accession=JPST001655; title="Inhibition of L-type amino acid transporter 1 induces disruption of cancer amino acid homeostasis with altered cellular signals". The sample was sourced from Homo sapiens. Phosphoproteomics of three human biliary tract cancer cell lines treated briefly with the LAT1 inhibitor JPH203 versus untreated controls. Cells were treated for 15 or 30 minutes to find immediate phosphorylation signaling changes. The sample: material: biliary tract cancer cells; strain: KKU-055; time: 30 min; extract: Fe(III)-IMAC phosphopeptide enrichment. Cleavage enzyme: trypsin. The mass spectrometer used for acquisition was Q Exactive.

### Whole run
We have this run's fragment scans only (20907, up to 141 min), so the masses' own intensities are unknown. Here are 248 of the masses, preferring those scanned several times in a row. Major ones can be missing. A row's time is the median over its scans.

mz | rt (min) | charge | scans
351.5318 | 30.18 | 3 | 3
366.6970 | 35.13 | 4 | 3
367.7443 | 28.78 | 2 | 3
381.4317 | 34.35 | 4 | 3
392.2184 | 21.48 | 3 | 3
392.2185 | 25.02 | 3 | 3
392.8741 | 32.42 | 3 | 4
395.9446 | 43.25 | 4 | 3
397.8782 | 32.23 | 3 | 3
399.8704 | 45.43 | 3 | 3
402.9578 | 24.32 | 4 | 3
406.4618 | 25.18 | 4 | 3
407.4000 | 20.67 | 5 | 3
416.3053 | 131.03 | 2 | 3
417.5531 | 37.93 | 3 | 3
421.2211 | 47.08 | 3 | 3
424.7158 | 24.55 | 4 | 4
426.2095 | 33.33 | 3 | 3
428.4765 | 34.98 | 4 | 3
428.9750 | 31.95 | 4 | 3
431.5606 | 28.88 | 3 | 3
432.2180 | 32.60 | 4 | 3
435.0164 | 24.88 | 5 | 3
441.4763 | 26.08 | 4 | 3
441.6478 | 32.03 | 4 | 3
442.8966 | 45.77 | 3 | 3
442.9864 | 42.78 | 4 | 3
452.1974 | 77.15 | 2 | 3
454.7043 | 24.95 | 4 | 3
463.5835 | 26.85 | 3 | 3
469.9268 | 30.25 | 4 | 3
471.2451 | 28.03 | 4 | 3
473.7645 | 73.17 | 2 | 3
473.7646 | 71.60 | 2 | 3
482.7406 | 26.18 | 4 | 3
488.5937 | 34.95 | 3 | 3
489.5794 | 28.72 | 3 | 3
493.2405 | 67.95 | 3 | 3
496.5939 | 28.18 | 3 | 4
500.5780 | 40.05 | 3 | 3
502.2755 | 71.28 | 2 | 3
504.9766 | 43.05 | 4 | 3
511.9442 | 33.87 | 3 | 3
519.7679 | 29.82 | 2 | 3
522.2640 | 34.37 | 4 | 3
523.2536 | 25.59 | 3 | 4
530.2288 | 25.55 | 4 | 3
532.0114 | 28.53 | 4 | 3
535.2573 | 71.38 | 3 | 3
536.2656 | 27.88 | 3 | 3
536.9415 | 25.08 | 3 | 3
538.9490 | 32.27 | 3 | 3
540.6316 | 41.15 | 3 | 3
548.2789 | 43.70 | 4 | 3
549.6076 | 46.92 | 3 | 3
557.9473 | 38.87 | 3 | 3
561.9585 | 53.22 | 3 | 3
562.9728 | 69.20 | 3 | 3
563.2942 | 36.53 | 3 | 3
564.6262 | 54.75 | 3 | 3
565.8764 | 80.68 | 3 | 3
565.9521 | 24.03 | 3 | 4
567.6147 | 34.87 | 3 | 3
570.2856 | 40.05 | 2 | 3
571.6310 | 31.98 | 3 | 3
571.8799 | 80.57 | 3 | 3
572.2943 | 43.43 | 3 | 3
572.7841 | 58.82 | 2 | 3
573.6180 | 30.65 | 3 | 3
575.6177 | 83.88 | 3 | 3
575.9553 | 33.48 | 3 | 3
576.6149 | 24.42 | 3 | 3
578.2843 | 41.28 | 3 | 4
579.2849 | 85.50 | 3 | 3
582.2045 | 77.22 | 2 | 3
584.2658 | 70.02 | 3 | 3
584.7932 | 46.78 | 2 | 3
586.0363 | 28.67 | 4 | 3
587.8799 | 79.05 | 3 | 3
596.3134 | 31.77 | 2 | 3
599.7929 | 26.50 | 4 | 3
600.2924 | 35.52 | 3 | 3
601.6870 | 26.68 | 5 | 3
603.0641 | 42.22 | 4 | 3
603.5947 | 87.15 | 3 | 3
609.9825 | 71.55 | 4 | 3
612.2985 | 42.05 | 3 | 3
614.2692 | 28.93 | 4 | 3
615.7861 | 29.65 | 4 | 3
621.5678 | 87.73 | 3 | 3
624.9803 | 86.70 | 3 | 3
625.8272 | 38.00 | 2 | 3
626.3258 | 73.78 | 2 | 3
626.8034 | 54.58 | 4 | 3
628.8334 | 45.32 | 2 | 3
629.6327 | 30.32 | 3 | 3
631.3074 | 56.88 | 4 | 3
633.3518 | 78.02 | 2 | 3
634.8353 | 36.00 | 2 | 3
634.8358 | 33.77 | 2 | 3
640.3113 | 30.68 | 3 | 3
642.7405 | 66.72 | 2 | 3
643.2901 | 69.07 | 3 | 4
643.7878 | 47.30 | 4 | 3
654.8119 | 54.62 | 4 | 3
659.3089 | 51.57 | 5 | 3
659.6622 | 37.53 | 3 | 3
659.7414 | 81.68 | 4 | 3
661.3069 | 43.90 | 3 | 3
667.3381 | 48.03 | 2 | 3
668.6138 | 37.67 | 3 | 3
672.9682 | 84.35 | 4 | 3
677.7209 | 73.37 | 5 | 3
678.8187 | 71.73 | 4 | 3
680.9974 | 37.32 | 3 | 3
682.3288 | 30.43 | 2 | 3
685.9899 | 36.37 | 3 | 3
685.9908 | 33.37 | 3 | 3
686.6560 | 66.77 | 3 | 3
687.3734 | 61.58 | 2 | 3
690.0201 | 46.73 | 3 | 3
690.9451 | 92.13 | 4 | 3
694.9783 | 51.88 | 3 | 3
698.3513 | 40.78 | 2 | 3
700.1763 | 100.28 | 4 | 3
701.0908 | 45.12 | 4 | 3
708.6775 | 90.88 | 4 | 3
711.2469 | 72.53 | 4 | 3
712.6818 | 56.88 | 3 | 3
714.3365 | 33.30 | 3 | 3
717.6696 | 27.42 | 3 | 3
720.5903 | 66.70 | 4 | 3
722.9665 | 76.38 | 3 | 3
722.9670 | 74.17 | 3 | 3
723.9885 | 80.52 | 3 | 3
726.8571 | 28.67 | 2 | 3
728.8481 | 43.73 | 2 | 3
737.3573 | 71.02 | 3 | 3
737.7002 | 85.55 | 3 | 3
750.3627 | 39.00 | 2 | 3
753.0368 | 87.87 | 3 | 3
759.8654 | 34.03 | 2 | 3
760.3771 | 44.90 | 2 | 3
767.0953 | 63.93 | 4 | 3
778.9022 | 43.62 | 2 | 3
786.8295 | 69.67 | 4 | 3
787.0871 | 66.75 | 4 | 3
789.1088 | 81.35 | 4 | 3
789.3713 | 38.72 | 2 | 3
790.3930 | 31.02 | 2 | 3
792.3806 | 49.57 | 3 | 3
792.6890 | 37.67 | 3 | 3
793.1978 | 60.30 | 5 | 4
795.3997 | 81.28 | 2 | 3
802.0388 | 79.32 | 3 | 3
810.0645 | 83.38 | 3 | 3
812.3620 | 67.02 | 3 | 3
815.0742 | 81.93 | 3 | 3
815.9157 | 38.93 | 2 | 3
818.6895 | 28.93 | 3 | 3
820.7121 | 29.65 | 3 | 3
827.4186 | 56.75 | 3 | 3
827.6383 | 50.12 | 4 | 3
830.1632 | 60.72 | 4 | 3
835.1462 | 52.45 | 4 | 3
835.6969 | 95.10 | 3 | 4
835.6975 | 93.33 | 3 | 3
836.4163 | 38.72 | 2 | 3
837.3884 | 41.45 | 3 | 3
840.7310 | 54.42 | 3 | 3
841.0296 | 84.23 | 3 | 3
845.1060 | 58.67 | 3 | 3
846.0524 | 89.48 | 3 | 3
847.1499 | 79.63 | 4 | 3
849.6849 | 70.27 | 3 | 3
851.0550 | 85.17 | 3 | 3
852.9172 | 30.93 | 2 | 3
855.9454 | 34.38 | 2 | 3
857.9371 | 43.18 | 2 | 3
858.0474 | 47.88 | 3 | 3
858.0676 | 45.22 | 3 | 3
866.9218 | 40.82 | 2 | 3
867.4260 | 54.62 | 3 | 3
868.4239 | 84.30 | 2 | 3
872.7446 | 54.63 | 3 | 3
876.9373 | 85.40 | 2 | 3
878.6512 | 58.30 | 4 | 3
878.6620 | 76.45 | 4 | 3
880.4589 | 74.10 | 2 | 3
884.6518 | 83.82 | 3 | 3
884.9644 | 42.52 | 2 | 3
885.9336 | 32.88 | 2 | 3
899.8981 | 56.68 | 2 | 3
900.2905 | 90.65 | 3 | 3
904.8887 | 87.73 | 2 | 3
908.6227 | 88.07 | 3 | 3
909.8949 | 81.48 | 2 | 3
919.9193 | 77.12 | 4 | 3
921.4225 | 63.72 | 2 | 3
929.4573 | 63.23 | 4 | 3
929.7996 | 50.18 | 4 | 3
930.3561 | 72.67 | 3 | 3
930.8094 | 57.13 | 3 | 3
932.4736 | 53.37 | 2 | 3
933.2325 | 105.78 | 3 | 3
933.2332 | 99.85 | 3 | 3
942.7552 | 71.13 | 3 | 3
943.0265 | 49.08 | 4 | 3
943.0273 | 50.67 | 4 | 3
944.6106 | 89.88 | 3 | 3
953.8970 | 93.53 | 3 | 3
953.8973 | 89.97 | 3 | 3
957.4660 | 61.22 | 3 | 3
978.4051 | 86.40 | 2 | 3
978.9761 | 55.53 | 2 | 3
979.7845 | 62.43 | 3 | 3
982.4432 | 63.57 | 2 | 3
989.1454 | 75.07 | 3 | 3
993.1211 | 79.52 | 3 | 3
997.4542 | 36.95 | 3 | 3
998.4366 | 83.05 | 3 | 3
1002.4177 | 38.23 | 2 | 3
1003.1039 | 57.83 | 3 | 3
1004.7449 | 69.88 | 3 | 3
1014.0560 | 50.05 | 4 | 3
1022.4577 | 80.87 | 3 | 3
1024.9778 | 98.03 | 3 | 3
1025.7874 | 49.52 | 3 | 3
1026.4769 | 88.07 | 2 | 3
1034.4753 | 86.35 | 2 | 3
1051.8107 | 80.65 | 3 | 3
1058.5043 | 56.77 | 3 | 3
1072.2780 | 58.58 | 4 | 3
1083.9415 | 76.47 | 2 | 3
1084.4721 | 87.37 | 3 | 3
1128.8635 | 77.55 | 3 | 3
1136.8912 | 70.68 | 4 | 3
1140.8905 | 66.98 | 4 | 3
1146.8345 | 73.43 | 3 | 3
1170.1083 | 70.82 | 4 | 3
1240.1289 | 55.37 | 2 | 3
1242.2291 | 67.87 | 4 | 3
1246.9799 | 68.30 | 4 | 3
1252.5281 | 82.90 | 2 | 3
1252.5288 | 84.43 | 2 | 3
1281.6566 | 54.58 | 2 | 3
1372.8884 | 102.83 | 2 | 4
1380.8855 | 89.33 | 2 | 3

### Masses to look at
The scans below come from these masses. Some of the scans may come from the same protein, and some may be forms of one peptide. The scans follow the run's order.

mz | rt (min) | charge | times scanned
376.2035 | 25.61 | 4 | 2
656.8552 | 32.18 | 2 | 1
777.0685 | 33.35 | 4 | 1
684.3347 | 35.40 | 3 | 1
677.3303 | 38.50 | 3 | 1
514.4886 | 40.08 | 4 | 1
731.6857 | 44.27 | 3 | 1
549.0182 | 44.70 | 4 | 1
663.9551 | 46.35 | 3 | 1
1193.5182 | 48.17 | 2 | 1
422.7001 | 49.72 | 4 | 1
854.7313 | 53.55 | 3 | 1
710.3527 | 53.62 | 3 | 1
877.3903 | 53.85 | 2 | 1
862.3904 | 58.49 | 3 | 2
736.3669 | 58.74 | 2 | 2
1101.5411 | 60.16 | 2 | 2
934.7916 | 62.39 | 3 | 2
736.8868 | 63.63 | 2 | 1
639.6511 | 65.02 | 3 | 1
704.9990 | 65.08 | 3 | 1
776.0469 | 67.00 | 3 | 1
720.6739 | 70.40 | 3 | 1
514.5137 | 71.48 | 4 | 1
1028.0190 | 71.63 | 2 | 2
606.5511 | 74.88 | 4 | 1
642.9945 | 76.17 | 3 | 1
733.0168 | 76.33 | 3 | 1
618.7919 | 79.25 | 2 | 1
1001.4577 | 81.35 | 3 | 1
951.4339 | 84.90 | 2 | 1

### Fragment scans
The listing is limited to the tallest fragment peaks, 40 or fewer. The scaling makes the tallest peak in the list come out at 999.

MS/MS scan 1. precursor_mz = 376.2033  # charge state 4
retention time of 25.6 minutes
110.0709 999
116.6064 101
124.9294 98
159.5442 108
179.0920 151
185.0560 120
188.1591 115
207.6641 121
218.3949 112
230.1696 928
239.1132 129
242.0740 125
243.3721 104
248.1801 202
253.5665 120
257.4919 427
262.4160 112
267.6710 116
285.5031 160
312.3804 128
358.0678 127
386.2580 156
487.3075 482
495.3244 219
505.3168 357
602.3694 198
Fragment assignments: no ion series assigned
Possible peptides: none found

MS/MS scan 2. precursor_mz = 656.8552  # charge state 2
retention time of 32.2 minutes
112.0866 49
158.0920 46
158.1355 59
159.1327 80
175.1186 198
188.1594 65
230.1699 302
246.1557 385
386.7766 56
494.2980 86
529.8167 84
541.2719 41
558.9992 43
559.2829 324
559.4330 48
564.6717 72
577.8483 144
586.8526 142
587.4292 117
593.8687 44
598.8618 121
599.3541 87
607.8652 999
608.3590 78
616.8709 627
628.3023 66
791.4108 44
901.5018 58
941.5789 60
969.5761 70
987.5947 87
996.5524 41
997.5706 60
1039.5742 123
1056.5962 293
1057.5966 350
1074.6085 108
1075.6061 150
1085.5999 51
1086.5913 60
Fragment assignments: 607.8652 is precursor-H3PO4++ | 246.1557 is y2 | 559.2829 is y5 | 230.1699 is tag ion | 175.1186 is y1 | 587.4292 is b1 | 969.5761 is b5-H3PO4 | 628.3023 is y6-H3PO4 | 112.0866 is R-NH3 immonium | 559.4330 is a1 | 158.0920 is y1-NH3 | 541.2719 is y5-H2O
Possible peptides: {"[+229.1629]-K[+229.1629]S[+79.9663]PSEAR": "75%"}
From: Microtubule-associated protein 1B (MAP1B, P46821), if the peptide is right

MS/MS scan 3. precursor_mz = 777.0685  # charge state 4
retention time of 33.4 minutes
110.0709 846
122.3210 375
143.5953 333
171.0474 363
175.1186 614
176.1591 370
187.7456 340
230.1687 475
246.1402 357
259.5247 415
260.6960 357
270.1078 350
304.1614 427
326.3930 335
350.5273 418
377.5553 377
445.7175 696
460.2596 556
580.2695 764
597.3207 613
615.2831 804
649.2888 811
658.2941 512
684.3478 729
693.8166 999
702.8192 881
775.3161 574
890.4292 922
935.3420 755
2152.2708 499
Fragment assignments: 890.4292 is b6-H3PO4 | 702.8192 is b12-H3PO4++ | 110.0709 is H immonium | 615.2831 is y5 | 580.2695 is b9-H3PO4++ | 935.3420 is y7 | 684.3478 is b4 | 445.7175 is b6-H3PO4++ | 175.1186 is y1 | 597.3207 is b3 | 775.3161 is y6 | 460.2596 is b2 | 230.1687 is tag ion | 304.1614 is y2 | 270.1078 is PGD internal
Possible peptides: {"[+229.1629]-TEHSHS[+79.9663]PGDSSAPIQNTDC[+57.0215]C[+57.0215]HSSER": "90%"}
From: Zinc finger protein Rlf (RLF, Q13129)

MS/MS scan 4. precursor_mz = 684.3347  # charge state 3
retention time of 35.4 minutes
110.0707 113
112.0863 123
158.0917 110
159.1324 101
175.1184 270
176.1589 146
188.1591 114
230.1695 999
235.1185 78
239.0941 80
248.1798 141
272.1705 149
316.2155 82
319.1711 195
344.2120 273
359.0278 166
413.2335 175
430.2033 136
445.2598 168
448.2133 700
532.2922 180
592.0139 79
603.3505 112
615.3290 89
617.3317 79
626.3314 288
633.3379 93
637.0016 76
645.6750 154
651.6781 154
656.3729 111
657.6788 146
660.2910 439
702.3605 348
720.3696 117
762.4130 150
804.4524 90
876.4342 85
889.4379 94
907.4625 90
Fragment assignments: 230.1695 is tag ion | 448.2133 is y4 | 660.2910 is y6 | 702.3605 is b5-H3PO4 | 626.3314 is y9++ | 344.2120 is b1 | 175.1184 is y1 | 319.1711 is y3 | 532.2922 is b3 | 445.2598 is b2 | 651.6781 is precursor-H3PO4+++ | 430.2033 is y4-H2O | 112.0863 is R-NH3 immonium | 110.0707 is H immonium | 158.0917 is y1-NH3 | 633.3379 is b4 | 804.4524 is PHK[+229.1629]PD internal | 615.3290 is b4-H2O | 316.2155 is a1 | 617.3317 is y9-H2O++ | 235.1185 is PH internal
Possible peptides: {"[+229.1629]-NTSTS[+79.9663]PHK[+229.1629]PDEGSR": "95%"}
From: Transcription factor SOX-6 (SOX6, P35712)

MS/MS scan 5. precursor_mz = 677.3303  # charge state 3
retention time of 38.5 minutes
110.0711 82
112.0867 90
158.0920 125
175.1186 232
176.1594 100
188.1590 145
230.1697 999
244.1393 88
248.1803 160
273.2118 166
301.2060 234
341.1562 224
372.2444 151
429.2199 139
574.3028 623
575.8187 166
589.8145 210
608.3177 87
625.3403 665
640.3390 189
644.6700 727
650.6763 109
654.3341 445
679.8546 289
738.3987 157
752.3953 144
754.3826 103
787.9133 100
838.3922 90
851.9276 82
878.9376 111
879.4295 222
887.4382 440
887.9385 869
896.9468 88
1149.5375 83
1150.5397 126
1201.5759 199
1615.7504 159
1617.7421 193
Fragment assignments: 230.1697 is tag ion | 644.6700 is precursor-H3PO4+++ | 625.3403 is y6-H3PO4 | 574.3028 is b4 | 654.3341 is b8++ | 679.8546 is y10-H3PO4++ | 301.2060 is b1 | 175.1186 is y1 | 589.8145 is b7++ | 273.2118 is a1 | 372.2444 is b2 | 752.3953 is b10++ | 429.2199 is y4-H3PO4 | 158.0920 is y1-NH3 | 754.3826 is y7-H3PO4 | 787.9133 is b11++ | 112.0867 is R-NH3 immonium | 244.1393 is y2-H3PO4
Possible peptides: {"[+229.1629]-AASDSC[+57.0215]K[+229.1629]EPVANS[+79.9663]R": "99%"}
From: Zinc finger protein 532 (ZNF532, Q9HCE3)

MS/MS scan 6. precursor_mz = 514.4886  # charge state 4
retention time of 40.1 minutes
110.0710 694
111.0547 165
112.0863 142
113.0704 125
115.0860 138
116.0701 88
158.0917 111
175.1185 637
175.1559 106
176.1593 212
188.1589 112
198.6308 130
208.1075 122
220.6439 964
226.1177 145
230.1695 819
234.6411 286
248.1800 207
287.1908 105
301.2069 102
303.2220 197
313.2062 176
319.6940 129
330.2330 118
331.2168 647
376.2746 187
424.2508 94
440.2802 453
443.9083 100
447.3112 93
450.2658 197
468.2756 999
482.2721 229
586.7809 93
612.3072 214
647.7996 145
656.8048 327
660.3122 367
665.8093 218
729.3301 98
Fragment assignments: 468.2756 is b2 | 230.1695 is tag ion | 110.0710 is H immonium | 331.2168 is b1 | 175.1185 is y1 | 440.2802 is a2 | 660.3122 is y6 | 234.6411 is b2++ | 450.2658 is b2-H2O | 303.2220 is a1 | 226.1177 is PGA internal | 112.0863 is R-NH3 immonium | 319.6940 is b4++ | 158.0917 is y1-NH3 | 729.3301 is y7-H3PO4
Possible peptides: {"[+229.1629]-THLGTGM[+15.9949]ERS[+79.9663]PGAMER": "75%", "[+229.1629]-THLGT[+79.9663]GM[+15.9949]ERSPGAMER": "10%"}
From: Focal adhesion kinase 1 (PTK2, Q05397)

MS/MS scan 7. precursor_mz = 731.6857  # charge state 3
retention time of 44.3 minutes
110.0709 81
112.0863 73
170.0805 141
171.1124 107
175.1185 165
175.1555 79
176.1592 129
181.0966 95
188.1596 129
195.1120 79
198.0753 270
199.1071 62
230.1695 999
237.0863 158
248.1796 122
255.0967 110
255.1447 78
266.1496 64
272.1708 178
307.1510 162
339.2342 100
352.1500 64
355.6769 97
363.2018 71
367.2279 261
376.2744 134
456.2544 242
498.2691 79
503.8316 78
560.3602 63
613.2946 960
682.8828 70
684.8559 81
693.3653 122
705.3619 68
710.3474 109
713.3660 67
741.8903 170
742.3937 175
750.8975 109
Fragment assignments: 230.1695 is tag ion | 613.2946 is b3 | 367.2279 is b1 | 456.2544 is y4 | 272.1708 is y2 | 742.3937 is y14-H3PO4++ M+1 | 741.8903 is y14-H3PO4++ | 175.1185 is y1 | 307.1510 is b3++ | 693.3653 is y13-H3PO4++ | 710.3474 is b4 | 339.2342 is a1 | 355.6769 is b4++ | 110.0709 is H immonium | 498.2691 is b2 | 195.1120 is PP internal | 255.1447 is y2-NH3 | 112.0863 is R-NH3 immonium | 363.2018 is PPPA internal | 266.1496 is PPA internal
Possible peptides: {"[+229.1629]-HMDPPPAPVQDRS[+79.9663]PSPR": "85%", "[+229.1629]-HMDPPPAPVQDRSPS[+79.9663]PR": "5%"}
From: Microtubule-associated protein 1B (MAP1B, P46821)

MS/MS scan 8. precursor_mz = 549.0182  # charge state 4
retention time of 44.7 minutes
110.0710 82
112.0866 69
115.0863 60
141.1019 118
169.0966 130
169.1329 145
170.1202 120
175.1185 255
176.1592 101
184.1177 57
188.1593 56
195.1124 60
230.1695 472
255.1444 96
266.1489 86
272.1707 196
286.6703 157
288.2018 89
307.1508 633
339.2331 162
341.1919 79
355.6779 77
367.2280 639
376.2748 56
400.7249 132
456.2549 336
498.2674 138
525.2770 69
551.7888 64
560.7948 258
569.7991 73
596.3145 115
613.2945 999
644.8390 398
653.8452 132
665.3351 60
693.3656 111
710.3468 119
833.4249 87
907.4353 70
The same neutral mass as scan 7, in a different charge state and at about the same time. Recurring here: scan 7's b2, b3, b3++, b4, b4++, y1, y2 and y4.
Fragment assignments: 613.2945 is b3 | 367.2280 is b1 | 307.1508 is b3++ | 230.1695 is tag ion | 644.8390 is y12-H3PO4++ | 456.2549 is y4 | 560.7948 is y10-H3PO4++ | 175.1185 is y1 | 272.1707 is y2 | 339.2331 is a1 | 498.2674 is b2 | 169.0966 is PA internal | 710.3468 is b4 | 141.1019 is PA-CO internal | 596.3145 is y11-H3PO4++ | 693.3656 is y13-H3PO4++ | 255.1444 is y2-NH3 | 266.1489 is PPA internal | 110.0710 is H immonium | 341.1919 is y3-H2O | 355.6779 is b4++ | 112.0866 is R-NH3 immonium | 525.2770 is y5-H3PO4 | 195.1124 is PP internal | 184.1177 is b1++
Possible peptides: {"[+229.1629]-HMDPPPAPVQDRS[+79.9663]PSPR": "95%"}
From: Microtubule-associated protein 1B (MAP1B, P46821)

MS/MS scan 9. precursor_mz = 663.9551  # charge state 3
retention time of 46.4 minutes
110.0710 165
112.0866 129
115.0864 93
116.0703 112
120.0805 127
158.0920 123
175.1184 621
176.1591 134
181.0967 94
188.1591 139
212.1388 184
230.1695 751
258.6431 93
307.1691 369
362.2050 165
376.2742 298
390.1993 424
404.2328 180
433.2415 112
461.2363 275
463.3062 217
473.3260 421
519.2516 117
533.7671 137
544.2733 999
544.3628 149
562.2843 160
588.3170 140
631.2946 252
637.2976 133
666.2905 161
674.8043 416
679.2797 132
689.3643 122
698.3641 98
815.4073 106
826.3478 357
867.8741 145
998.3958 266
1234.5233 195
Fragment assignments: 544.2733 is b3-H3PO4 | 230.1695 is tag ion | 175.1184 is y1 | 390.1993 is b1 | 674.8043 is y12++ | 826.3478 is y7 | 461.2363 is b2 | 998.3958 is y9 | 631.2946 is precursor-H3PO4+++ | 1234.5233 is y11-NH3 | 362.2050 is a1 | 666.2905 is y12-NH3++ | 533.7671 is b8-H3PO4++ | 679.2797 is y6 | 112.0866 is R-NH3 immonium | 120.0805 is F immonium | 158.0920 is y1-NH3 | 519.2516 is y5 | 433.2415 is a2
Possible peptides: {"[+229.1629]-C[+57.0215]AT[+79.9663]PPRGDFC[+57.0215]GGTER": "99%"}
From: Protein Mis18-beta (OIP5, O43482)

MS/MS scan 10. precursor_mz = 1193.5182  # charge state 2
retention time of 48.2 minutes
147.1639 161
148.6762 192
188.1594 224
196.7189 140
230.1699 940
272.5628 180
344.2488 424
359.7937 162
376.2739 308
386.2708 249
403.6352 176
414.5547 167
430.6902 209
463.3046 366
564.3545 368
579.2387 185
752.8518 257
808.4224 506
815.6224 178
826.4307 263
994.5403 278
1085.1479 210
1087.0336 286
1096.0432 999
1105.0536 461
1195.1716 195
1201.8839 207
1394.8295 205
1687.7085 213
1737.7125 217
Fragment assignments: 230.1699 is tag ion | 808.4224 is b5-H2O | 564.3545 is y3 | 463.3046 is y2 | 376.2739 is y1 | 994.5403 is y7-H3PO4 | 826.4307 is b5 | 386.2708 is b1
Possible peptides: {"[+229.1629]-RTHSDAS[+79.9663]DDEAFT[+79.9663]TSK[+229.1629]": "65%", "[+229.1629]-RTHSDAS[+79.9663]DDEAFTT[+79.9663]SK[+229.1629]": "10%", "[+229.1629]-RTHS[+79.9663]DASDDEAFT[+79.9663]TSK[+229.1629]": "10%"}
From: Rho GTPase-activating protein 5 (ARHGAP5, Q13017), if the peptide is right

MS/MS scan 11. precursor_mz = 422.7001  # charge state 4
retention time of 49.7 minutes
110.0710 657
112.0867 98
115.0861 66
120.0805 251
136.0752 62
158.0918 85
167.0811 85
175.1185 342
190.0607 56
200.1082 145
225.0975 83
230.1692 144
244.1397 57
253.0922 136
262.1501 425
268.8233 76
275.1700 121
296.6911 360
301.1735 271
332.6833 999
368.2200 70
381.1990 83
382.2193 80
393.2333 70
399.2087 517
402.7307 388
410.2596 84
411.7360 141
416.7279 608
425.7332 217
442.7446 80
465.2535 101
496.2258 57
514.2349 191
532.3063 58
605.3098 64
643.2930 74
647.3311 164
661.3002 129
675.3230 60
Fragment assignments: 332.6833 is b3++ | 110.0710 is H immonium | 416.7279 is b5-H3PO4++ | 399.2087 is y3 | 262.1501 is y2 | 175.1185 is y1 | 120.0805 is F immonium | 514.2349 is y4 | 647.3311 is b3-NH3 | 200.1082 is y3++ | 230.1692 is tag ion | 253.0922 is DH internal | 661.3002 is y5 | 275.1700 is b2++ | 465.2535 is b6-H3PO4++ | 112.0867 is R-NH3 immonium | 158.0918 is y1-NH3 | 381.1990 is y3-H2O | 225.0975 is HS internal | 382.2193 is b4++ | 643.2930 is y5-H2O | 393.2333 is b1 | 136.0752 is Y immonium | 532.3063 is b2-NH3 | 244.1397 is y2-H2O | 496.2258 is y4-H2O
Possible peptides: {"[+229.1629]-YRDVS[+79.9663]PFDHSR": "99%"}
From: Tyrosine-protein phosphatase non-receptor type 1 (PTPN1, P18031)

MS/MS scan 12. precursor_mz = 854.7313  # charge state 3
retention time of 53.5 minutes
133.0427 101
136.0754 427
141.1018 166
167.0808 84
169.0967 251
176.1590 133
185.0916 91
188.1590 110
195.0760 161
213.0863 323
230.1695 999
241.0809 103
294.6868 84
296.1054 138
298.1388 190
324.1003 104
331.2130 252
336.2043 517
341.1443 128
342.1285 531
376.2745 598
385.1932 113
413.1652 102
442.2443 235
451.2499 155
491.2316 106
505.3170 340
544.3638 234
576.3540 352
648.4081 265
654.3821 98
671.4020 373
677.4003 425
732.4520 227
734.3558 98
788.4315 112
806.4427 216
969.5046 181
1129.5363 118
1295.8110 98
Fragment assignments: 230.1695 is tag ion | 376.2745 is y1 | 336.2043 is b4-H3PO4++ | 136.0754 is Y immonium | 677.4003 is y4 | 671.4020 is b4-H3PO4 | 576.3540 is y3 | 505.3170 is y2 | 213.0863 is PD internal | 331.2130 is b1 | 442.2443 is b6-H3PO4++ | 806.4427 is y5 | 969.5046 is y6 | 296.1054 is YC[+57.0215]-CO internal | 1129.5363 is y7 | 385.1932 is b4++ | 788.4315 is y5-H2O | 491.2316 is b6++ | 324.1003 is YC[+57.0215] internal | 133.0427 is C(cam) immonium | 185.0916 is PD-CO internal | 294.6868 is b3++
Possible peptides: {"[+229.1629]-TTRT[+79.9663]PDTSTYC[+57.0215]YETAEK[+229.1629]": "98%"}
From: Microtubule-associated protein 1B (MAP1B, P46821)

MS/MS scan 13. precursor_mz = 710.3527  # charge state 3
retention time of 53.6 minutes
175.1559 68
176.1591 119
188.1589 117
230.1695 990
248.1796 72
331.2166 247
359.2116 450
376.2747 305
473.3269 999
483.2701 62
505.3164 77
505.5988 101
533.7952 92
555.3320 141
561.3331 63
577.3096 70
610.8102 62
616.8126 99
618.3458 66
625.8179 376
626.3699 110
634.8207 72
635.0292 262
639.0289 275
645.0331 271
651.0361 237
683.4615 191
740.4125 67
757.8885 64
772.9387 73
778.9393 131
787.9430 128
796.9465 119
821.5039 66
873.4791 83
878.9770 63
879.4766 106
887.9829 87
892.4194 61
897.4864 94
Fragment assignments: 473.3269 is y2 | 230.1695 is tag ion | 359.2116 is b1 | 376.2747 is y1 | 331.2166 is a1 | 683.4615 is y4 | 555.3320 is b3 | 626.3699 is b4 | 740.4125 is b5 | 483.2701 is b7-H3PO4++
Possible peptides: {"[+229.1629]-EPVANS[+79.9663]RESS[+79.9663]PLPK[+229.1629]": "65%", "[+229.1629]-EPVANS[+79.9663]RES[+79.9663]SPLPK[+229.1629]": "15%", "[+229.1629]-EPVANSRES[+79.9663]S[+79.9663]PLPK[+229.1629]": "15%"}
From: Zinc finger protein 532 (ZNF532, Q9HCE3)

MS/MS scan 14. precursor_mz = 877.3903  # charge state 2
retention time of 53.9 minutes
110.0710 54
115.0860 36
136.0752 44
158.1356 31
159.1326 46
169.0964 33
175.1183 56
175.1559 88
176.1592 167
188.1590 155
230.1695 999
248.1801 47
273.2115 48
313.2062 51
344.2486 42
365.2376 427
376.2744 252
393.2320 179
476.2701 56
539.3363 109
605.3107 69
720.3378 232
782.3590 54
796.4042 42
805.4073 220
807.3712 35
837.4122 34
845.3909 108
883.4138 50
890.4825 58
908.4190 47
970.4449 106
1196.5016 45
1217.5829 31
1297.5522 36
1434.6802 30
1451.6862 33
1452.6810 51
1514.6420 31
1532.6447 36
Fragment assignments: 230.1695 is tag ion | 365.2376 is a1 | 376.2744 is y1 | 720.3378 is b4-CH4SO | 393.2320 is b1 | 539.3363 is y2 | 845.3909 is precursor-CH4SO++ | 970.4449 is y5 | 605.3107 is b3-CH4SO | 476.2701 is b2-CH4SO | 782.3590 is y3 | 883.4138 is y4 | 908.4190 is b6-CH4SO | 1196.5016 is y7-H2O | 136.0752 is Y immonium | 1297.5522 is y8-CH4SO | 807.3712 is b5-CH4SO
Possible peptides: {"[+229.1629]-YM[+15.9949]EDSTY[+79.9663]YK[+229.1629]": "98%"}
From: Focal adhesion kinase 1 (PTK2, Q05397)

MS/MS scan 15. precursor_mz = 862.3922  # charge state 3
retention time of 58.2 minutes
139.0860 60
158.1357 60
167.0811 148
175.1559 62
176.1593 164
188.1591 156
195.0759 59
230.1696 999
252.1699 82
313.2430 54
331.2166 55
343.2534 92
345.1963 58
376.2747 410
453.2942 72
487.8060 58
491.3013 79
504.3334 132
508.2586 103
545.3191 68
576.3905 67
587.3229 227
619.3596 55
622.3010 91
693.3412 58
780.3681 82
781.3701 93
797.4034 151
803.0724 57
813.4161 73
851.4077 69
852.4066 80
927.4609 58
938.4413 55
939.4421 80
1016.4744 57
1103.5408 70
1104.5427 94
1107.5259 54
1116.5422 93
Fragment assignments: 230.1696 is tag ion | 376.2747 is y1 | 508.2586 is b2 | 1104.5427 is y8-CH4SO M+1 | 781.3701 is b5 M+1 | 622.3010 is b3 | 780.3681 is b5 | 852.4066 is b6 M+1 | 939.4421 is b7 M+1 | 491.3013 is y2 | 1103.5408 is y8-CH4SO | 851.4077 is b6 | 693.3412 is b4 | 345.1963 is b1 | 938.4413 is b7
Possible peptides: {"[+229.1629]-DYNASASTIS[+79.9663]PPSSM[+15.9949]EEDK[+229.1629] with an M+2 precursor": "50%", "[+229.1629]-DYNASAST[+79.9663]ISPPSSM[+15.9949]EEDK[+229.1629] with an M+2 precursor": "15%", "[+229.1629]-DYNASASTISPPSS[+79.9663]M[+15.9949]EEDK[+229.1629] with an M+2 precursor": "15%", "[+229.1629]-DYNASASTISPPS[+79.9663]SM[+15.9949]EEDK[+229.1629] with an M+2 precursor": "10%"}
From: Microtubule-associated protein 1B (MAP1B, P46821)

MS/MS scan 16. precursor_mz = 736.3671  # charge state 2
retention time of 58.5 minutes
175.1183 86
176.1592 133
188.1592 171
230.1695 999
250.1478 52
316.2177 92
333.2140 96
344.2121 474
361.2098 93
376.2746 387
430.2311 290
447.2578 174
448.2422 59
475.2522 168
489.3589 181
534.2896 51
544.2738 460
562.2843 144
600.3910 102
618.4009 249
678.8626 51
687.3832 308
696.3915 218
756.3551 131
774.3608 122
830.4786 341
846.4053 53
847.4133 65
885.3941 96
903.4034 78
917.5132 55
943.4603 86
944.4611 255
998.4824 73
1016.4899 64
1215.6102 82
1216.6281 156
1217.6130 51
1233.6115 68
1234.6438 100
Fragment assignments: 230.1695 is tag ion | 344.2121 is b1 | 544.2738 is b3-H3PO4 | 376.2746 is y1 | 830.4786 is y5 | 687.3832 is precursor-H3PO4++ | 618.4009 is y3 | 489.3589 is y2 | 447.2578 is a2 | 475.2522 is b2 | 756.3551 is b5-H3PO4 | 600.3910 is y3-H2O | 885.3941 is b6-H3PO4 | 316.2177 is a1 | 998.4824 is b7-H3PO4
Possible peptides: {"[+229.1629]-NMS[+79.9663]PDEIK[+229.1629]": "99%"}
From: SAP30-binding protein (SAP30BP, Q9UHR5)

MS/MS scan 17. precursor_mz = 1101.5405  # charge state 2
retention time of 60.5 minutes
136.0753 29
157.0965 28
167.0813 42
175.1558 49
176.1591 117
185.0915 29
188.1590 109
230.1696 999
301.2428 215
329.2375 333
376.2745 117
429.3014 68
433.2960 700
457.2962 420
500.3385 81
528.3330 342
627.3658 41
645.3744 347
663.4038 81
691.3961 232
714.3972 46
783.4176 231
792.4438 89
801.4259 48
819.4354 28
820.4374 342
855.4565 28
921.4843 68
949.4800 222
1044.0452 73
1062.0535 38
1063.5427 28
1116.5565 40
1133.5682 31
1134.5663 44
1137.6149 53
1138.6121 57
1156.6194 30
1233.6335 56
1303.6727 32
Fragment assignments: 230.1696 is tag ion | 433.2960 is y2 | 457.2962 is b2 | 645.3744 is y4 | 820.4374 is b5 | 528.3330 is b3 | 329.2375 is b1 | 691.3961 is b4 | 949.4800 is b6 | 301.2428 is a1 | 376.2745 is y1 | 792.4438 is a5 | 500.3385 is a3 | 663.4038 is a4 | 921.4843 is a6 | 429.3014 is a2 | 801.4259 is y6-H3PO4 | 714.3972 is y5-H2O | 167.0813 is PS-H2O internal | 627.3658 is y4-H2O | 1303.6727 is b10 | 1133.5682 is b8 | 185.0915 is PS internal | 136.0753 is Y immonium | 157.0965 is PS-CO internal
Possible peptides: {"[+229.1629]-VQAYEEPSVAS[+79.9663]SPN[+0.9840]GK[+229.1629]": "90%"}
From: Ribonucleases P/MRP protein subunit POP1 (POP1, Q99575)

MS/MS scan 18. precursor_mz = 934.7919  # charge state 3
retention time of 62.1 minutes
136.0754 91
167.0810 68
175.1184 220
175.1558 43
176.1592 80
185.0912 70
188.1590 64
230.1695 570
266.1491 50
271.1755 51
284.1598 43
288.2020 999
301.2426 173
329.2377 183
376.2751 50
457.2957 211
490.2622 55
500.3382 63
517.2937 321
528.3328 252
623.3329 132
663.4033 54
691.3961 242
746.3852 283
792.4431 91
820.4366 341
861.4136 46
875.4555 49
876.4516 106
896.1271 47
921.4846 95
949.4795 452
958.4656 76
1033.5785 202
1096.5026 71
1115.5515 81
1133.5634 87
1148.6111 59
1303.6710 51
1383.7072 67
Relative to scan 17, the neutral mass is about 600.29 Da heavier. Recurring here: scan 17's b1, b2, b3, b4, b5, b6, b8 and b10. Shifted by that mass: that scan's y2 to 1033.5785 (y7 here).
Fragment assignments: 288.2020 is y2 | 230.1695 is tag ion | 949.4795 is b6 | 820.4366 is b5 | 517.2937 is y7++ | 528.3328 is b3 | 691.3961 is b4 | 175.1184 is y1 | 457.2957 is b2 | 1033.5785 is y7 | 329.2377 is b1 | 301.2426 is a1 | 623.3329 is y9++ | 921.4846 is a6 | 792.4431 is a5 | 136.0754 is Y immonium | 1133.5634 is b8 | 1115.5515 is b8-H2O | 185.0912 is PS internal | 167.0810 is PS-H2O internal | 500.3382 is a3 | 1148.6111 is y8 | 490.2622 is y4 | 663.4033 is a4 | 1303.6710 is b10 | 271.1755 is y2-NH3 | 266.1491 is PSV-H2O internal | 284.1598 is PSV internal
Possible peptides: {"[+229.1629]-VQAYEEPSVASS[+79.9663]PN[+0.9840]GK[+229.1629]ESDLR": "90%"}
From: Ribonucleases P/MRP protein subunit POP1 (POP1, Q99575)

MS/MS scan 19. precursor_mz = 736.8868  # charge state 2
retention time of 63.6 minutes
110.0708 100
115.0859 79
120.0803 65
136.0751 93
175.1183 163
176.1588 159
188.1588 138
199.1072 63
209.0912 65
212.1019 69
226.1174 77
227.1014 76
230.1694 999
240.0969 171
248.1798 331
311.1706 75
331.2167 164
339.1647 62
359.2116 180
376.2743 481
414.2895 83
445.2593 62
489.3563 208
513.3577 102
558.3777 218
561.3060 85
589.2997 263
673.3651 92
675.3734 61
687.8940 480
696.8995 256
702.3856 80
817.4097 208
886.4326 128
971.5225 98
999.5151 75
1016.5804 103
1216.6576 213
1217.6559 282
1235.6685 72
Fragment assignments: 230.1694 is tag ion | 376.2743 is y1 | 687.8940 is precursor-H3PO4++ | 589.2997 is b3 | 558.3777 is y3-H3PO4 | 817.4097 is b5 | 489.3563 is y2 | 359.2116 is b1 | 331.2167 is a1 | 886.4326 is b6-H3PO4 | 1016.5804 is y7-H3PO4 | 561.3060 is a3 | 702.3856 is b4 | 999.5151 is b7-H3PO4
Possible peptides: {"[+229.1629]-ETELDS[+79.9663]LK[+229.1629]": "99%"}
From: Tax1-binding protein 1 (TAX1BP1, Q86VP1)

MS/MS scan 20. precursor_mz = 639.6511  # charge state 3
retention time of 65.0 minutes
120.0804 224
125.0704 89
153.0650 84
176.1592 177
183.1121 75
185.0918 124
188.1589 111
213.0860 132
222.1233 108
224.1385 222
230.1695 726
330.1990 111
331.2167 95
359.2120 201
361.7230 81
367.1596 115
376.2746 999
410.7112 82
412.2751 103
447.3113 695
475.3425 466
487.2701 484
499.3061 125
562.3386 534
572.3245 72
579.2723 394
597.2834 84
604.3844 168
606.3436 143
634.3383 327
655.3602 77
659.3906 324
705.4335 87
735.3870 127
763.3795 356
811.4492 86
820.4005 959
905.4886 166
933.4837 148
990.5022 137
Fragment assignments: 376.2746 is y1 | 820.4005 is b5 | 230.1695 is tag ion | 447.3113 is y2 | 562.3386 is y3 | 487.2701 is b2 | 763.3795 is b4 | 634.3383 is b3 | 659.3906 is y4 | 120.0804 is F immonium | 359.2120 is b1 | 905.4886 is a6 | 933.4837 is b6 | 606.3436 is a3 | 990.5022 is b7 | 213.0860 is PD internal | 735.3870 is a4 | 185.0918 is PD-CO internal | 330.1990 is y4++ | 331.2167 is a1
Possible peptides: {"[+229.1629]-EQFEGLGST[+79.9663]PDAK[+229.1629]": "65%", "[+229.1629]-EQFEGLGS[+79.9663]TPDAK[+229.1629]": "30%"}
From: E3 ubiquitin-protein ligase RNF169 (RNF169, Q8NCN4)

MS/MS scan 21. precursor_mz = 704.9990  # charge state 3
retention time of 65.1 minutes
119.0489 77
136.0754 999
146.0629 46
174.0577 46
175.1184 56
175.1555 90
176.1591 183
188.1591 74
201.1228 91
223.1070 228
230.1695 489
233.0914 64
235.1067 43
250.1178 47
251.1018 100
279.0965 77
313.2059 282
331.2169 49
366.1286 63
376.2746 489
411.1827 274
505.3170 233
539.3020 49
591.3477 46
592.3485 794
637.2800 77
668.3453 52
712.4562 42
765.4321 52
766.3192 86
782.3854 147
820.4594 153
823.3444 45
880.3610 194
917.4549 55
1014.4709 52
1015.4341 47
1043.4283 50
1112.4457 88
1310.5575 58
Fragment assignments: 136.0754 is Y immonium | 592.3485 is y3 | 376.2746 is y1 | 230.1695 is tag ion | 411.1827 is b1 | 505.3170 is y2 | 223.1070 is YS-CO internal | 880.3610 is b6 | 820.4594 is y5 | 782.3854 is b6-H3PO4 | 251.1018 is YS internal | 201.1228 is IS internal | 1112.4457 is b8-H2O | 766.3192 is b4 | 637.2800 is b3 | 279.0965 is YD internal | 233.0914 is YS-H2O internal | 366.1286 is SYD internal | 668.3453 is b4-H3PO4 | 1043.4283 is b7 | 539.3020 is b3-H3PO4 | 1015.4341 is a7 | 823.3444 is b5
Possible peptides: {"[+229.1629]-T[+79.9663]PEEGGYSYDISEK[+229.1629]": "99%"}
From: Microtubule-associated protein 1B (MAP1B, P46821)

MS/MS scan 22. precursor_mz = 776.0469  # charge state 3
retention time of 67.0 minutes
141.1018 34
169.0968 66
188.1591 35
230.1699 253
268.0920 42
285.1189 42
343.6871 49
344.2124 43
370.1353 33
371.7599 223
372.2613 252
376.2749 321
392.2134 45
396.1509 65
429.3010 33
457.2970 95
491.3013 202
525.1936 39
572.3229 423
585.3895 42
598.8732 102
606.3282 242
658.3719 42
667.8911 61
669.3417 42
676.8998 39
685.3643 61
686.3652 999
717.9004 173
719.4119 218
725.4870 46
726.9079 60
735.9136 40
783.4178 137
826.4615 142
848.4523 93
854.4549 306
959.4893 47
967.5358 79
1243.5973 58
Fragment assignments: 686.3652 is b5 | 572.3229 is b4 | 376.2749 is y1 | 854.4549 is b7 | 230.1699 is tag ion | 606.3282 is y3 | 719.4119 is y4 | 491.3013 is y2 | 826.4615 is a7 | 783.4178 is b6 | 457.2970 is b3 | 848.4523 is y5 | 967.5358 is b8 | 169.0968 is PA internal | 959.4893 is y6-NH3 | 344.2124 is b2 | 669.3417 is b5-NH3 | 658.3719 is a5 | 141.1018 is PA-CO internal | 429.3010 is a3
Possible peptides: {"[+229.1629]-GGIDNPAITS[+79.9663]DQELDDK[+229.1629]": "50%", "[+229.1629]-GGIDNPAIT[+79.9663]SDQELDDK[+229.1629]": "50%"}
From: Rho GTPase-activating protein 5 (ARHGAP5, Q13017)

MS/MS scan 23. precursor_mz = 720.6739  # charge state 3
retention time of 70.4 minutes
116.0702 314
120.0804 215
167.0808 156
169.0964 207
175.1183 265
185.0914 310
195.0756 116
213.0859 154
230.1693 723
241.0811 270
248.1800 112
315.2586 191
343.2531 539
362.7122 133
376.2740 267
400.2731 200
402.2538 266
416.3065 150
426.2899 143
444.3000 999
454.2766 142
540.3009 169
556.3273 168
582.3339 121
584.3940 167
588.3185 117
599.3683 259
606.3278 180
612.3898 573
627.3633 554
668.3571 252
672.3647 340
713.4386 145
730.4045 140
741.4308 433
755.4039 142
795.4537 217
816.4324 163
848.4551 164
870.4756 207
Fragment assignments: 230.1693 is tag ion | 627.3633 is b5 | 672.3647 is y6 | 402.2538 is b2 | 175.1183 is y1 | 599.3683 is a5 | 795.4537 is b7 | 556.3273 is b4 | 755.4039 is y7-H3PO4
Possible peptides: {"[+229.1629]-ATPGAPALT[+79.9663]SMT[+79.9663]PTAVER": "50%", "[+229.1629]-ATPGAPALTS[+79.9663]MT[+79.9663]PTAVER": "35%"}
From: Protein HIRA (HIRA, P54198)

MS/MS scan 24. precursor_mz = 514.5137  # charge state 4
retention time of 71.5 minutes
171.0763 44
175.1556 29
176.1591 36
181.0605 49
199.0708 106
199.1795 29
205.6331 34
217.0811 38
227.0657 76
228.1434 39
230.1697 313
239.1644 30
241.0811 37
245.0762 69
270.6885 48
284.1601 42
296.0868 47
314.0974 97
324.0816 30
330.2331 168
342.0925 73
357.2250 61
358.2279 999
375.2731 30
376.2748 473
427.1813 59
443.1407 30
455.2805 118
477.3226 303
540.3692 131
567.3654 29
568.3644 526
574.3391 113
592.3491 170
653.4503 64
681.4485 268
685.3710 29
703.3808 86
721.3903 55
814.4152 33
Fragment assignments: 358.2279 is b1 | 568.3644 is b3 | 376.2748 is y1 | 230.1697 is tag ion | 477.3226 is y2 | 681.4485 is b4 | 592.3491 is y3 | 330.2331 is a1 | 540.3692 is a3 | 455.2805 is b2 | 574.3391 is y3-H2O | 199.0708 is DT-H2O internal | 703.3808 is y4-H2O | 227.0657 is ED-H2O internal | 245.0762 is ED internal | 653.4503 is a4 | 721.3903 is y4 | 217.0811 is DT internal | 239.1644 is y2++
Possible peptides: {"[+229.1629]-QPLLLS[+79.9663]EDEEDTK[+229.1629]": "99%"}
From: Eukaryotic translation initiation factor 3 subunit C-like protein (EIF3CL, B5ME19) (or a close relative)

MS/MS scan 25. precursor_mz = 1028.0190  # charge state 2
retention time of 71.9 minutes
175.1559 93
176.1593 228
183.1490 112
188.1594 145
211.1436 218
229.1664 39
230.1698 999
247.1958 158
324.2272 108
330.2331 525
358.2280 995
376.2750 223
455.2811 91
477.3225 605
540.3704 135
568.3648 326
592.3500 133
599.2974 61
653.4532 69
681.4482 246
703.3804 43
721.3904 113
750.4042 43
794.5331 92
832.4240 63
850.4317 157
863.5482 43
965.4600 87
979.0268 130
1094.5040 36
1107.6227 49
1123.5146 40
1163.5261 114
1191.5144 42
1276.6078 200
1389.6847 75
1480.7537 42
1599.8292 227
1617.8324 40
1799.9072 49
Same neutral mass as scan 24, at another charge and at about the same time. Recurring here: that scan's b1, b2, b3, b4, y1, y2, y3 and y4.
Fragment assignments: 230.1698 is tag ion | 358.2280 is b1 | 477.3225 is y2 | 330.2331 is a1 | 568.3648 is b3 | 681.4482 is b4 | 1599.8292 is y12-H3PO4 | 376.2750 is y1 | 211.1436 is PL internal | 1276.6078 is y9-H3PO4 | 850.4317 is y5 | 540.3704 is a3 | 592.3500 is y3 | 979.0268 is precursor-H3PO4++ | 1163.5261 is y8-H3PO4 | 721.3904 is y4 | 183.1490 is PL-CO internal | 324.2272 is PLL internal | 794.5331 is b5 | 455.2811 is b2 | 965.4600 is y6 | 1389.6847 is y10-H3PO4 | 653.4532 is a4 | 832.4240 is y5-H2O | 1107.6227 is b8-H3PO4 | 863.5482 is b6-H3PO4 | 703.3804 is y4-H2O | 1094.5040 is y7
Possible peptides: {"[+229.1629]-QPLLLS[+79.9663]EDEEDTK[+229.1629]": "99%"}
From: Eukaryotic translation initiation factor 3 subunit C-like protein (EIF3CL, B5ME19) (or a close relative)

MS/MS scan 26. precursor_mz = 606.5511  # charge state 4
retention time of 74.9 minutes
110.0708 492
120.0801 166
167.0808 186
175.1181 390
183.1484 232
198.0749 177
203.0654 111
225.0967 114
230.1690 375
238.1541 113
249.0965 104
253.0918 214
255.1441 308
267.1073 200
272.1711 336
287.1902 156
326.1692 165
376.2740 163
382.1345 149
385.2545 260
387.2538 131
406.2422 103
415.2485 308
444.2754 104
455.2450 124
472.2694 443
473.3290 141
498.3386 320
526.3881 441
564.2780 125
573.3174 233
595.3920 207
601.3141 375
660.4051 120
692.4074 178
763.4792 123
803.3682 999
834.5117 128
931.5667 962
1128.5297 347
Fragment assignments: 803.3682 is b6 | 931.5667 is y9-H3PO4 | 110.0708 is H immonium | 472.2694 is b3 | 175.1181 is y1 | 601.3141 is b4 | 230.1690 is tag ion | 1128.5297 is b9 | 272.1711 is y2 | 498.3386 is y4 | 255.1441 is y2-NH3 | 415.2485 is b2 | 385.2545 is y3 | 573.3174 is a4 | 253.0918 is DH internal | 595.3920 is y5 | 267.1073 is HE internal | 326.1692 is DPL internal | 287.1902 is b1 | 382.1345 is DHE internal | 387.2538 is a2 | 834.5117 is y8-H3PO4 | 455.2450 is b3-NH3 | 763.4792 is y7-H3PO4 | 225.0967 is DH-CO internal | 203.0654 is SD internal | 249.0965 is HE-H2O internal | 444.2754 is a3
Possible peptides: {"[+229.1629]-GQGESDPLDHEPAVS[+79.9663]PLLPR": "99%"}
From: Tyrosine-protein kinase ABL1 (ABL1, P00519)

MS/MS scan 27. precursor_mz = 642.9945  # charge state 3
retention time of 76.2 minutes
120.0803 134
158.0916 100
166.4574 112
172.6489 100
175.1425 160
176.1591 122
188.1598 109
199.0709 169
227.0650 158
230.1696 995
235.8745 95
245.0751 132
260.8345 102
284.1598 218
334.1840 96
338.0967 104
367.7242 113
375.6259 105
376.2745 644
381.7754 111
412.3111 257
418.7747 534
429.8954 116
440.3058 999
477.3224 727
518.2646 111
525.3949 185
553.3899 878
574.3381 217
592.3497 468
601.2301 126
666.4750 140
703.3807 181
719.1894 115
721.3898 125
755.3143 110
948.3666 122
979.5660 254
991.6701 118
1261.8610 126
Against scan 25, the neutral mass is about 128.06 Da lighter. Shared peaks include that scan's y1, y2, y3 and y4. Moved by the same mass: that scan's b3 to 440.3058 (b2 here), b4 to 553.3899 (b3 here), b5 to 666.4750 (b4 here).
Fragment assignments: 440.3058 is b2 | 230.1696 is tag ion | 553.3899 is b3 | 477.3224 is y2 | 376.2745 is y1 | 592.3497 is y3 | 412.3111 is a2 | 979.5660 is b7-H3PO4 | 574.3381 is y3-H2O | 525.3949 is a3 | 703.3807 is y4-H2O | 227.0650 is ED-H2O internal | 666.4750 is b4 | 245.0751 is ED internal | 721.3898 is y4
Possible peptides: {"[+229.1629]-PLLLS[+79.9663]EDEEDTK[+229.1629]": "99%"}
From: Eukaryotic translation initiation factor 3 subunit C-like protein (EIF3CL, B5ME19) (or a close relative)

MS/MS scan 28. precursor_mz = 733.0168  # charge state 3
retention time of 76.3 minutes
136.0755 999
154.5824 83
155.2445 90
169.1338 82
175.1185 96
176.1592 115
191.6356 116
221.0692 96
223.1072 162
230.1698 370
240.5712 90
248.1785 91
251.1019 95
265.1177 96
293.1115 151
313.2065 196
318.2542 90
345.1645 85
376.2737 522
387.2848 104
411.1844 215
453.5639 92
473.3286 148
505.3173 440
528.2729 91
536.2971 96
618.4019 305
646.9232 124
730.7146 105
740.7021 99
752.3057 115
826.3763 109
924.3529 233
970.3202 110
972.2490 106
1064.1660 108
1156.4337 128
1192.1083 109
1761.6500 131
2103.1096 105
Fragment assignments: 136.0755 is Y immonium | 376.2737 is y1 | 505.3173 is y2 | 230.1698 is tag ion | 618.4019 is y3 | 924.3529 is b6 | 411.1844 is b1 | 223.1072 is YS-CO internal | 293.1115 is YE internal | 1156.4337 is b8-H2O | 752.3057 is b4 | 826.3763 is b6-H3PO4 | 265.1177 is YE-CO internal | 251.1019 is YS internal
Possible peptides: {"[+229.1629]-T[+79.9663]PEDGDYSYEIIEK[+229.1629]": "90%"}
From: Microtubule-associated protein 1B (MAP1B, P46821)

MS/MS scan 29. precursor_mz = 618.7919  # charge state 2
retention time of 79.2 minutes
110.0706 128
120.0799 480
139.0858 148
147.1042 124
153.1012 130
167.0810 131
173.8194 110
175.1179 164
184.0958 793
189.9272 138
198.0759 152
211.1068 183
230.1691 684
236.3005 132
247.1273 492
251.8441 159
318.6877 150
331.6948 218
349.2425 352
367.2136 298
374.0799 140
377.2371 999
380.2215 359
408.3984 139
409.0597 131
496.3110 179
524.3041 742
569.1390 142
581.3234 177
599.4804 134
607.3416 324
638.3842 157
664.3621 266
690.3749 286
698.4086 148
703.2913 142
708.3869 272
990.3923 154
Fragment assignments: no ion series assigned
Possible peptides: no peptide assigned

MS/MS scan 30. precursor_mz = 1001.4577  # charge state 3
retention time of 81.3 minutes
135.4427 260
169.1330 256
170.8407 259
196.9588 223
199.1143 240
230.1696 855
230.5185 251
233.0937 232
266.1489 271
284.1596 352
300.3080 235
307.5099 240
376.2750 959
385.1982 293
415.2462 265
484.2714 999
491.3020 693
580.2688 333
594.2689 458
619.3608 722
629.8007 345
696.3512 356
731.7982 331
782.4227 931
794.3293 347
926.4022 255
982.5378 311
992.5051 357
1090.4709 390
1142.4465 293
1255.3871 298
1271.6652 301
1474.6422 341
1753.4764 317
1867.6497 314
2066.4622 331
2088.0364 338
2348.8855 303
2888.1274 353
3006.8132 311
Fragment assignments: 484.2714 is b3-H3PO4 | 376.2750 is y1 | 782.4227 is y4 | 230.1696 is tag ion | 619.3608 is y3 | 491.3020 is y2 | 1090.4709 is b8-H3PO4 | 696.3512 is b5-H3PO4 | 284.1596 is PVS internal | 794.3293 is b5 | 982.5378 is y6 | 1271.6652 is y9 | 266.1489 is PVS-H2O internal | 415.2462 is b2 | 233.0937 is MT internal
Possible peptides: {"[+229.1629]-QGS[+79.9663]PDQVS[+79.9663]PVSEMTSTSLYQDK[+229.1629]": "90%"}
From: Microtubule-associated protein 1B (MAP1B, P46821)

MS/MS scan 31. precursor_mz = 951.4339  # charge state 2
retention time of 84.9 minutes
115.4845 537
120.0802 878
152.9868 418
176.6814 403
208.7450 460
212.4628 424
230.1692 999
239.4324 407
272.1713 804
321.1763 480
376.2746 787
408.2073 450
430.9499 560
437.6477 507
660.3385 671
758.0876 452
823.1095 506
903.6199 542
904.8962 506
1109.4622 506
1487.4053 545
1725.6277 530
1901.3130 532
Fragment assignments: 230.1692 is tag ion | 272.1713 is y2 | 660.3385 is b4
Possible peptides: {"[+229.1629]-ISDDTPLEMMTS[+79.9663]PR": "35%", "[+229.1629]-ISDDT[+79.9663]PLEMMTSPR": "20%"}
From: BCAS3 microtubule associated cell migration factor (BCAS3, Q9H6U6), if the peptide is right

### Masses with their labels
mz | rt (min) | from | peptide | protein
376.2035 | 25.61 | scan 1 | unlabelled | -
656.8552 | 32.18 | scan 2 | [+229.1629]-K[+229.1629]S[+79.9663]PSEAR (uncertain) | MAP1B, if the peptide is right
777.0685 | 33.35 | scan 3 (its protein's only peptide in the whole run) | [+229.1629]-TEHSHS[+79.9663]PGDSSAPIQNTDC[+57.0215]C[+57.0215]HSSER | RLF (rests on one peptide)
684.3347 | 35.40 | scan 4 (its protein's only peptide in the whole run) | [+229.1629]-NTSTS[+79.9663]PHK[+229.1629]PDEGSR | SOX6 (rests on one peptide)
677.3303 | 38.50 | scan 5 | [+229.1629]-AASDSC[+57.0215]K[+229.1629]EPVANS[+79.9663]R | ZNF532
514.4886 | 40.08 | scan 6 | [+229.1629]-THLGTGM[+15.9949]ERS[+79.9663]PGAMER (site uncertain) | PTK2
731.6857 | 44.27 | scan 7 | [+229.1629]-HMDPPPAPVQDRS[+79.9663]PSPR (site uncertain) | MAP1B
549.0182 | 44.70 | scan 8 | [+229.1629]-HMDPPPAPVQDRS[+79.9663]PSPR | MAP1B
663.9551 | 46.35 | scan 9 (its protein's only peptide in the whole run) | [+229.1629]-C[+57.0215]AT[+79.9663]PPRGDFC[+57.0215]GGTER | OIP5 (rests on one peptide)
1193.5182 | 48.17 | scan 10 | [+229.1629]-RTHSDAS[+79.9663]DDEAFT[+79.9663]TSK[+229.1629] (uncertain) | ARHGAP5, if the peptide is right
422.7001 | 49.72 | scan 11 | [+229.1629]-YRDVS[+79.9663]PFDHSR | PTPN1
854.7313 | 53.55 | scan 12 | [+229.1629]-TTRT[+79.9663]PDTSTYC[+57.0215]YETAEK[+229.1629] | MAP1B
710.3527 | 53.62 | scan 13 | [+229.1629]-EPVANS[+79.9663]RESS[+79.9663]PLPK[+229.1629] (site uncertain) | ZNF532
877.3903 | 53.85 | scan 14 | [+229.1629]-YM[+15.9949]EDSTY[+79.9663]YK[+229.1629] | PTK2
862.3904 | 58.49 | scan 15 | [+229.1629]-DYNASASTIS[+79.9663]PPSSM[+15.9949]EEDK[+229.1629] with an M+2 precursor (site uncertain) | MAP1B
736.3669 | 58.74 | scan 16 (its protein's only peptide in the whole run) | [+229.1629]-NMS[+79.9663]PDEIK[+229.1629] | SAP30BP (rests on one peptide)
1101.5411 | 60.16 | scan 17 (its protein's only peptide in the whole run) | [+229.1629]-VQAYEEPSVAS[+79.9663]SPN[+0.9840]GK[+229.1629] | POP1 (rests on one peptide)
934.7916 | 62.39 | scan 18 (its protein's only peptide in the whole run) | [+229.1629]-VQAYEEPSVASS[+79.9663]PN[+0.9840]GK[+229.1629]ESDLR | POP1 (rests on one peptide)
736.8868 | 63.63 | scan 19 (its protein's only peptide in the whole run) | [+229.1629]-ETELDS[+79.9663]LK[+229.1629] | TAX1BP1 (rests on one peptide)
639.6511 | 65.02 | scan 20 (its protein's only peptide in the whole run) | [+229.1629]-EQFEGLGST[+79.9663]PDAK[+229.1629] (site uncertain) | RNF169 (rests on one peptide)
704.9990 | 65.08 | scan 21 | [+229.1629]-T[+79.9663]PEEGGYSYDISEK[+229.1629] | MAP1B
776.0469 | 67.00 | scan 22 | [+229.1629]-GGIDNPAITS[+79.9663]DQELDDK[+229.1629] (site uncertain) | ARHGAP5
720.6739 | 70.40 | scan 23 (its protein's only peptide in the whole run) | [+229.1629]-ATPGAPALT[+79.9663]SMT[+79.9663]PTAVER (site uncertain) | HIRA (rests on one peptide)
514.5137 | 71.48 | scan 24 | [+229.1629]-QPLLLS[+79.9663]EDEEDTK[+229.1629] | EIF3CL (or a close relative)
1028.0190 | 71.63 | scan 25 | [+229.1629]-QPLLLS[+79.9663]EDEEDTK[+229.1629] | EIF3CL (or a close relative)
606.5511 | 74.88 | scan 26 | [+229.1629]-GQGESDPLDHEPAVS[+79.9663]PLLPR | ABL1
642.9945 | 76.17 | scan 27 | [+229.1629]-PLLLS[+79.9663]EDEEDTK[+229.1629] | EIF3CL (or a close relative)
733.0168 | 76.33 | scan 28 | [+229.1629]-T[+79.9663]PEDGDYSYEIIEK[+229.1629] | MAP1B
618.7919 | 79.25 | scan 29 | unlabelled | -
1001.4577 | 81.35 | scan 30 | [+229.1629]-QGS[+79.9663]PDQVS[+79.9663]PVSEMTSTSLYQDK[+229.1629] | MAP1B
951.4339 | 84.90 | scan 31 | [+229.1629]-ISDDTPLEMMTS[+79.9663]PR (only a guess) | BCAS3, if the peptide is right

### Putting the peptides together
- Scans 5 and 13: 2 peptides of Zinc finger protein 532 (ZNF532, Q9HCE3). These scans cover residues 282-302 of its 1301 residues.
- Scans 6 and 14: 2 peptides of Focal adhesion kinase 1 (PTK2, Q05397). These scans cover residues 20-35 and 570-578 of its 1052 residues.
- Scans 7, 8, 12, 15, 21, 28 and 30: 6 peptides of Microtubule-associated protein 1B (MAP1B, P46821). These scans cover residues 1199-1217, 1436-1457, 1932-1945, 1949-1962, 2031-2047 and 2197-2213 of its 2468 residues. Scan 2 may belong here too.
- Scans 17 and 18: 2 peptides of Ribonucleases P/MRP protein subunit POP1 (POP1, Q99575). These scans cover residues 719-739 of its 1024 residues.
- Scans 24, 25 and 27: 2 peptides of Eukaryotic translation initiation factor 3 subunit C-like protein (EIF3CL, B5ME19). These scans cover residues 34-46 of its 914 residues. Each could also come from a close relative.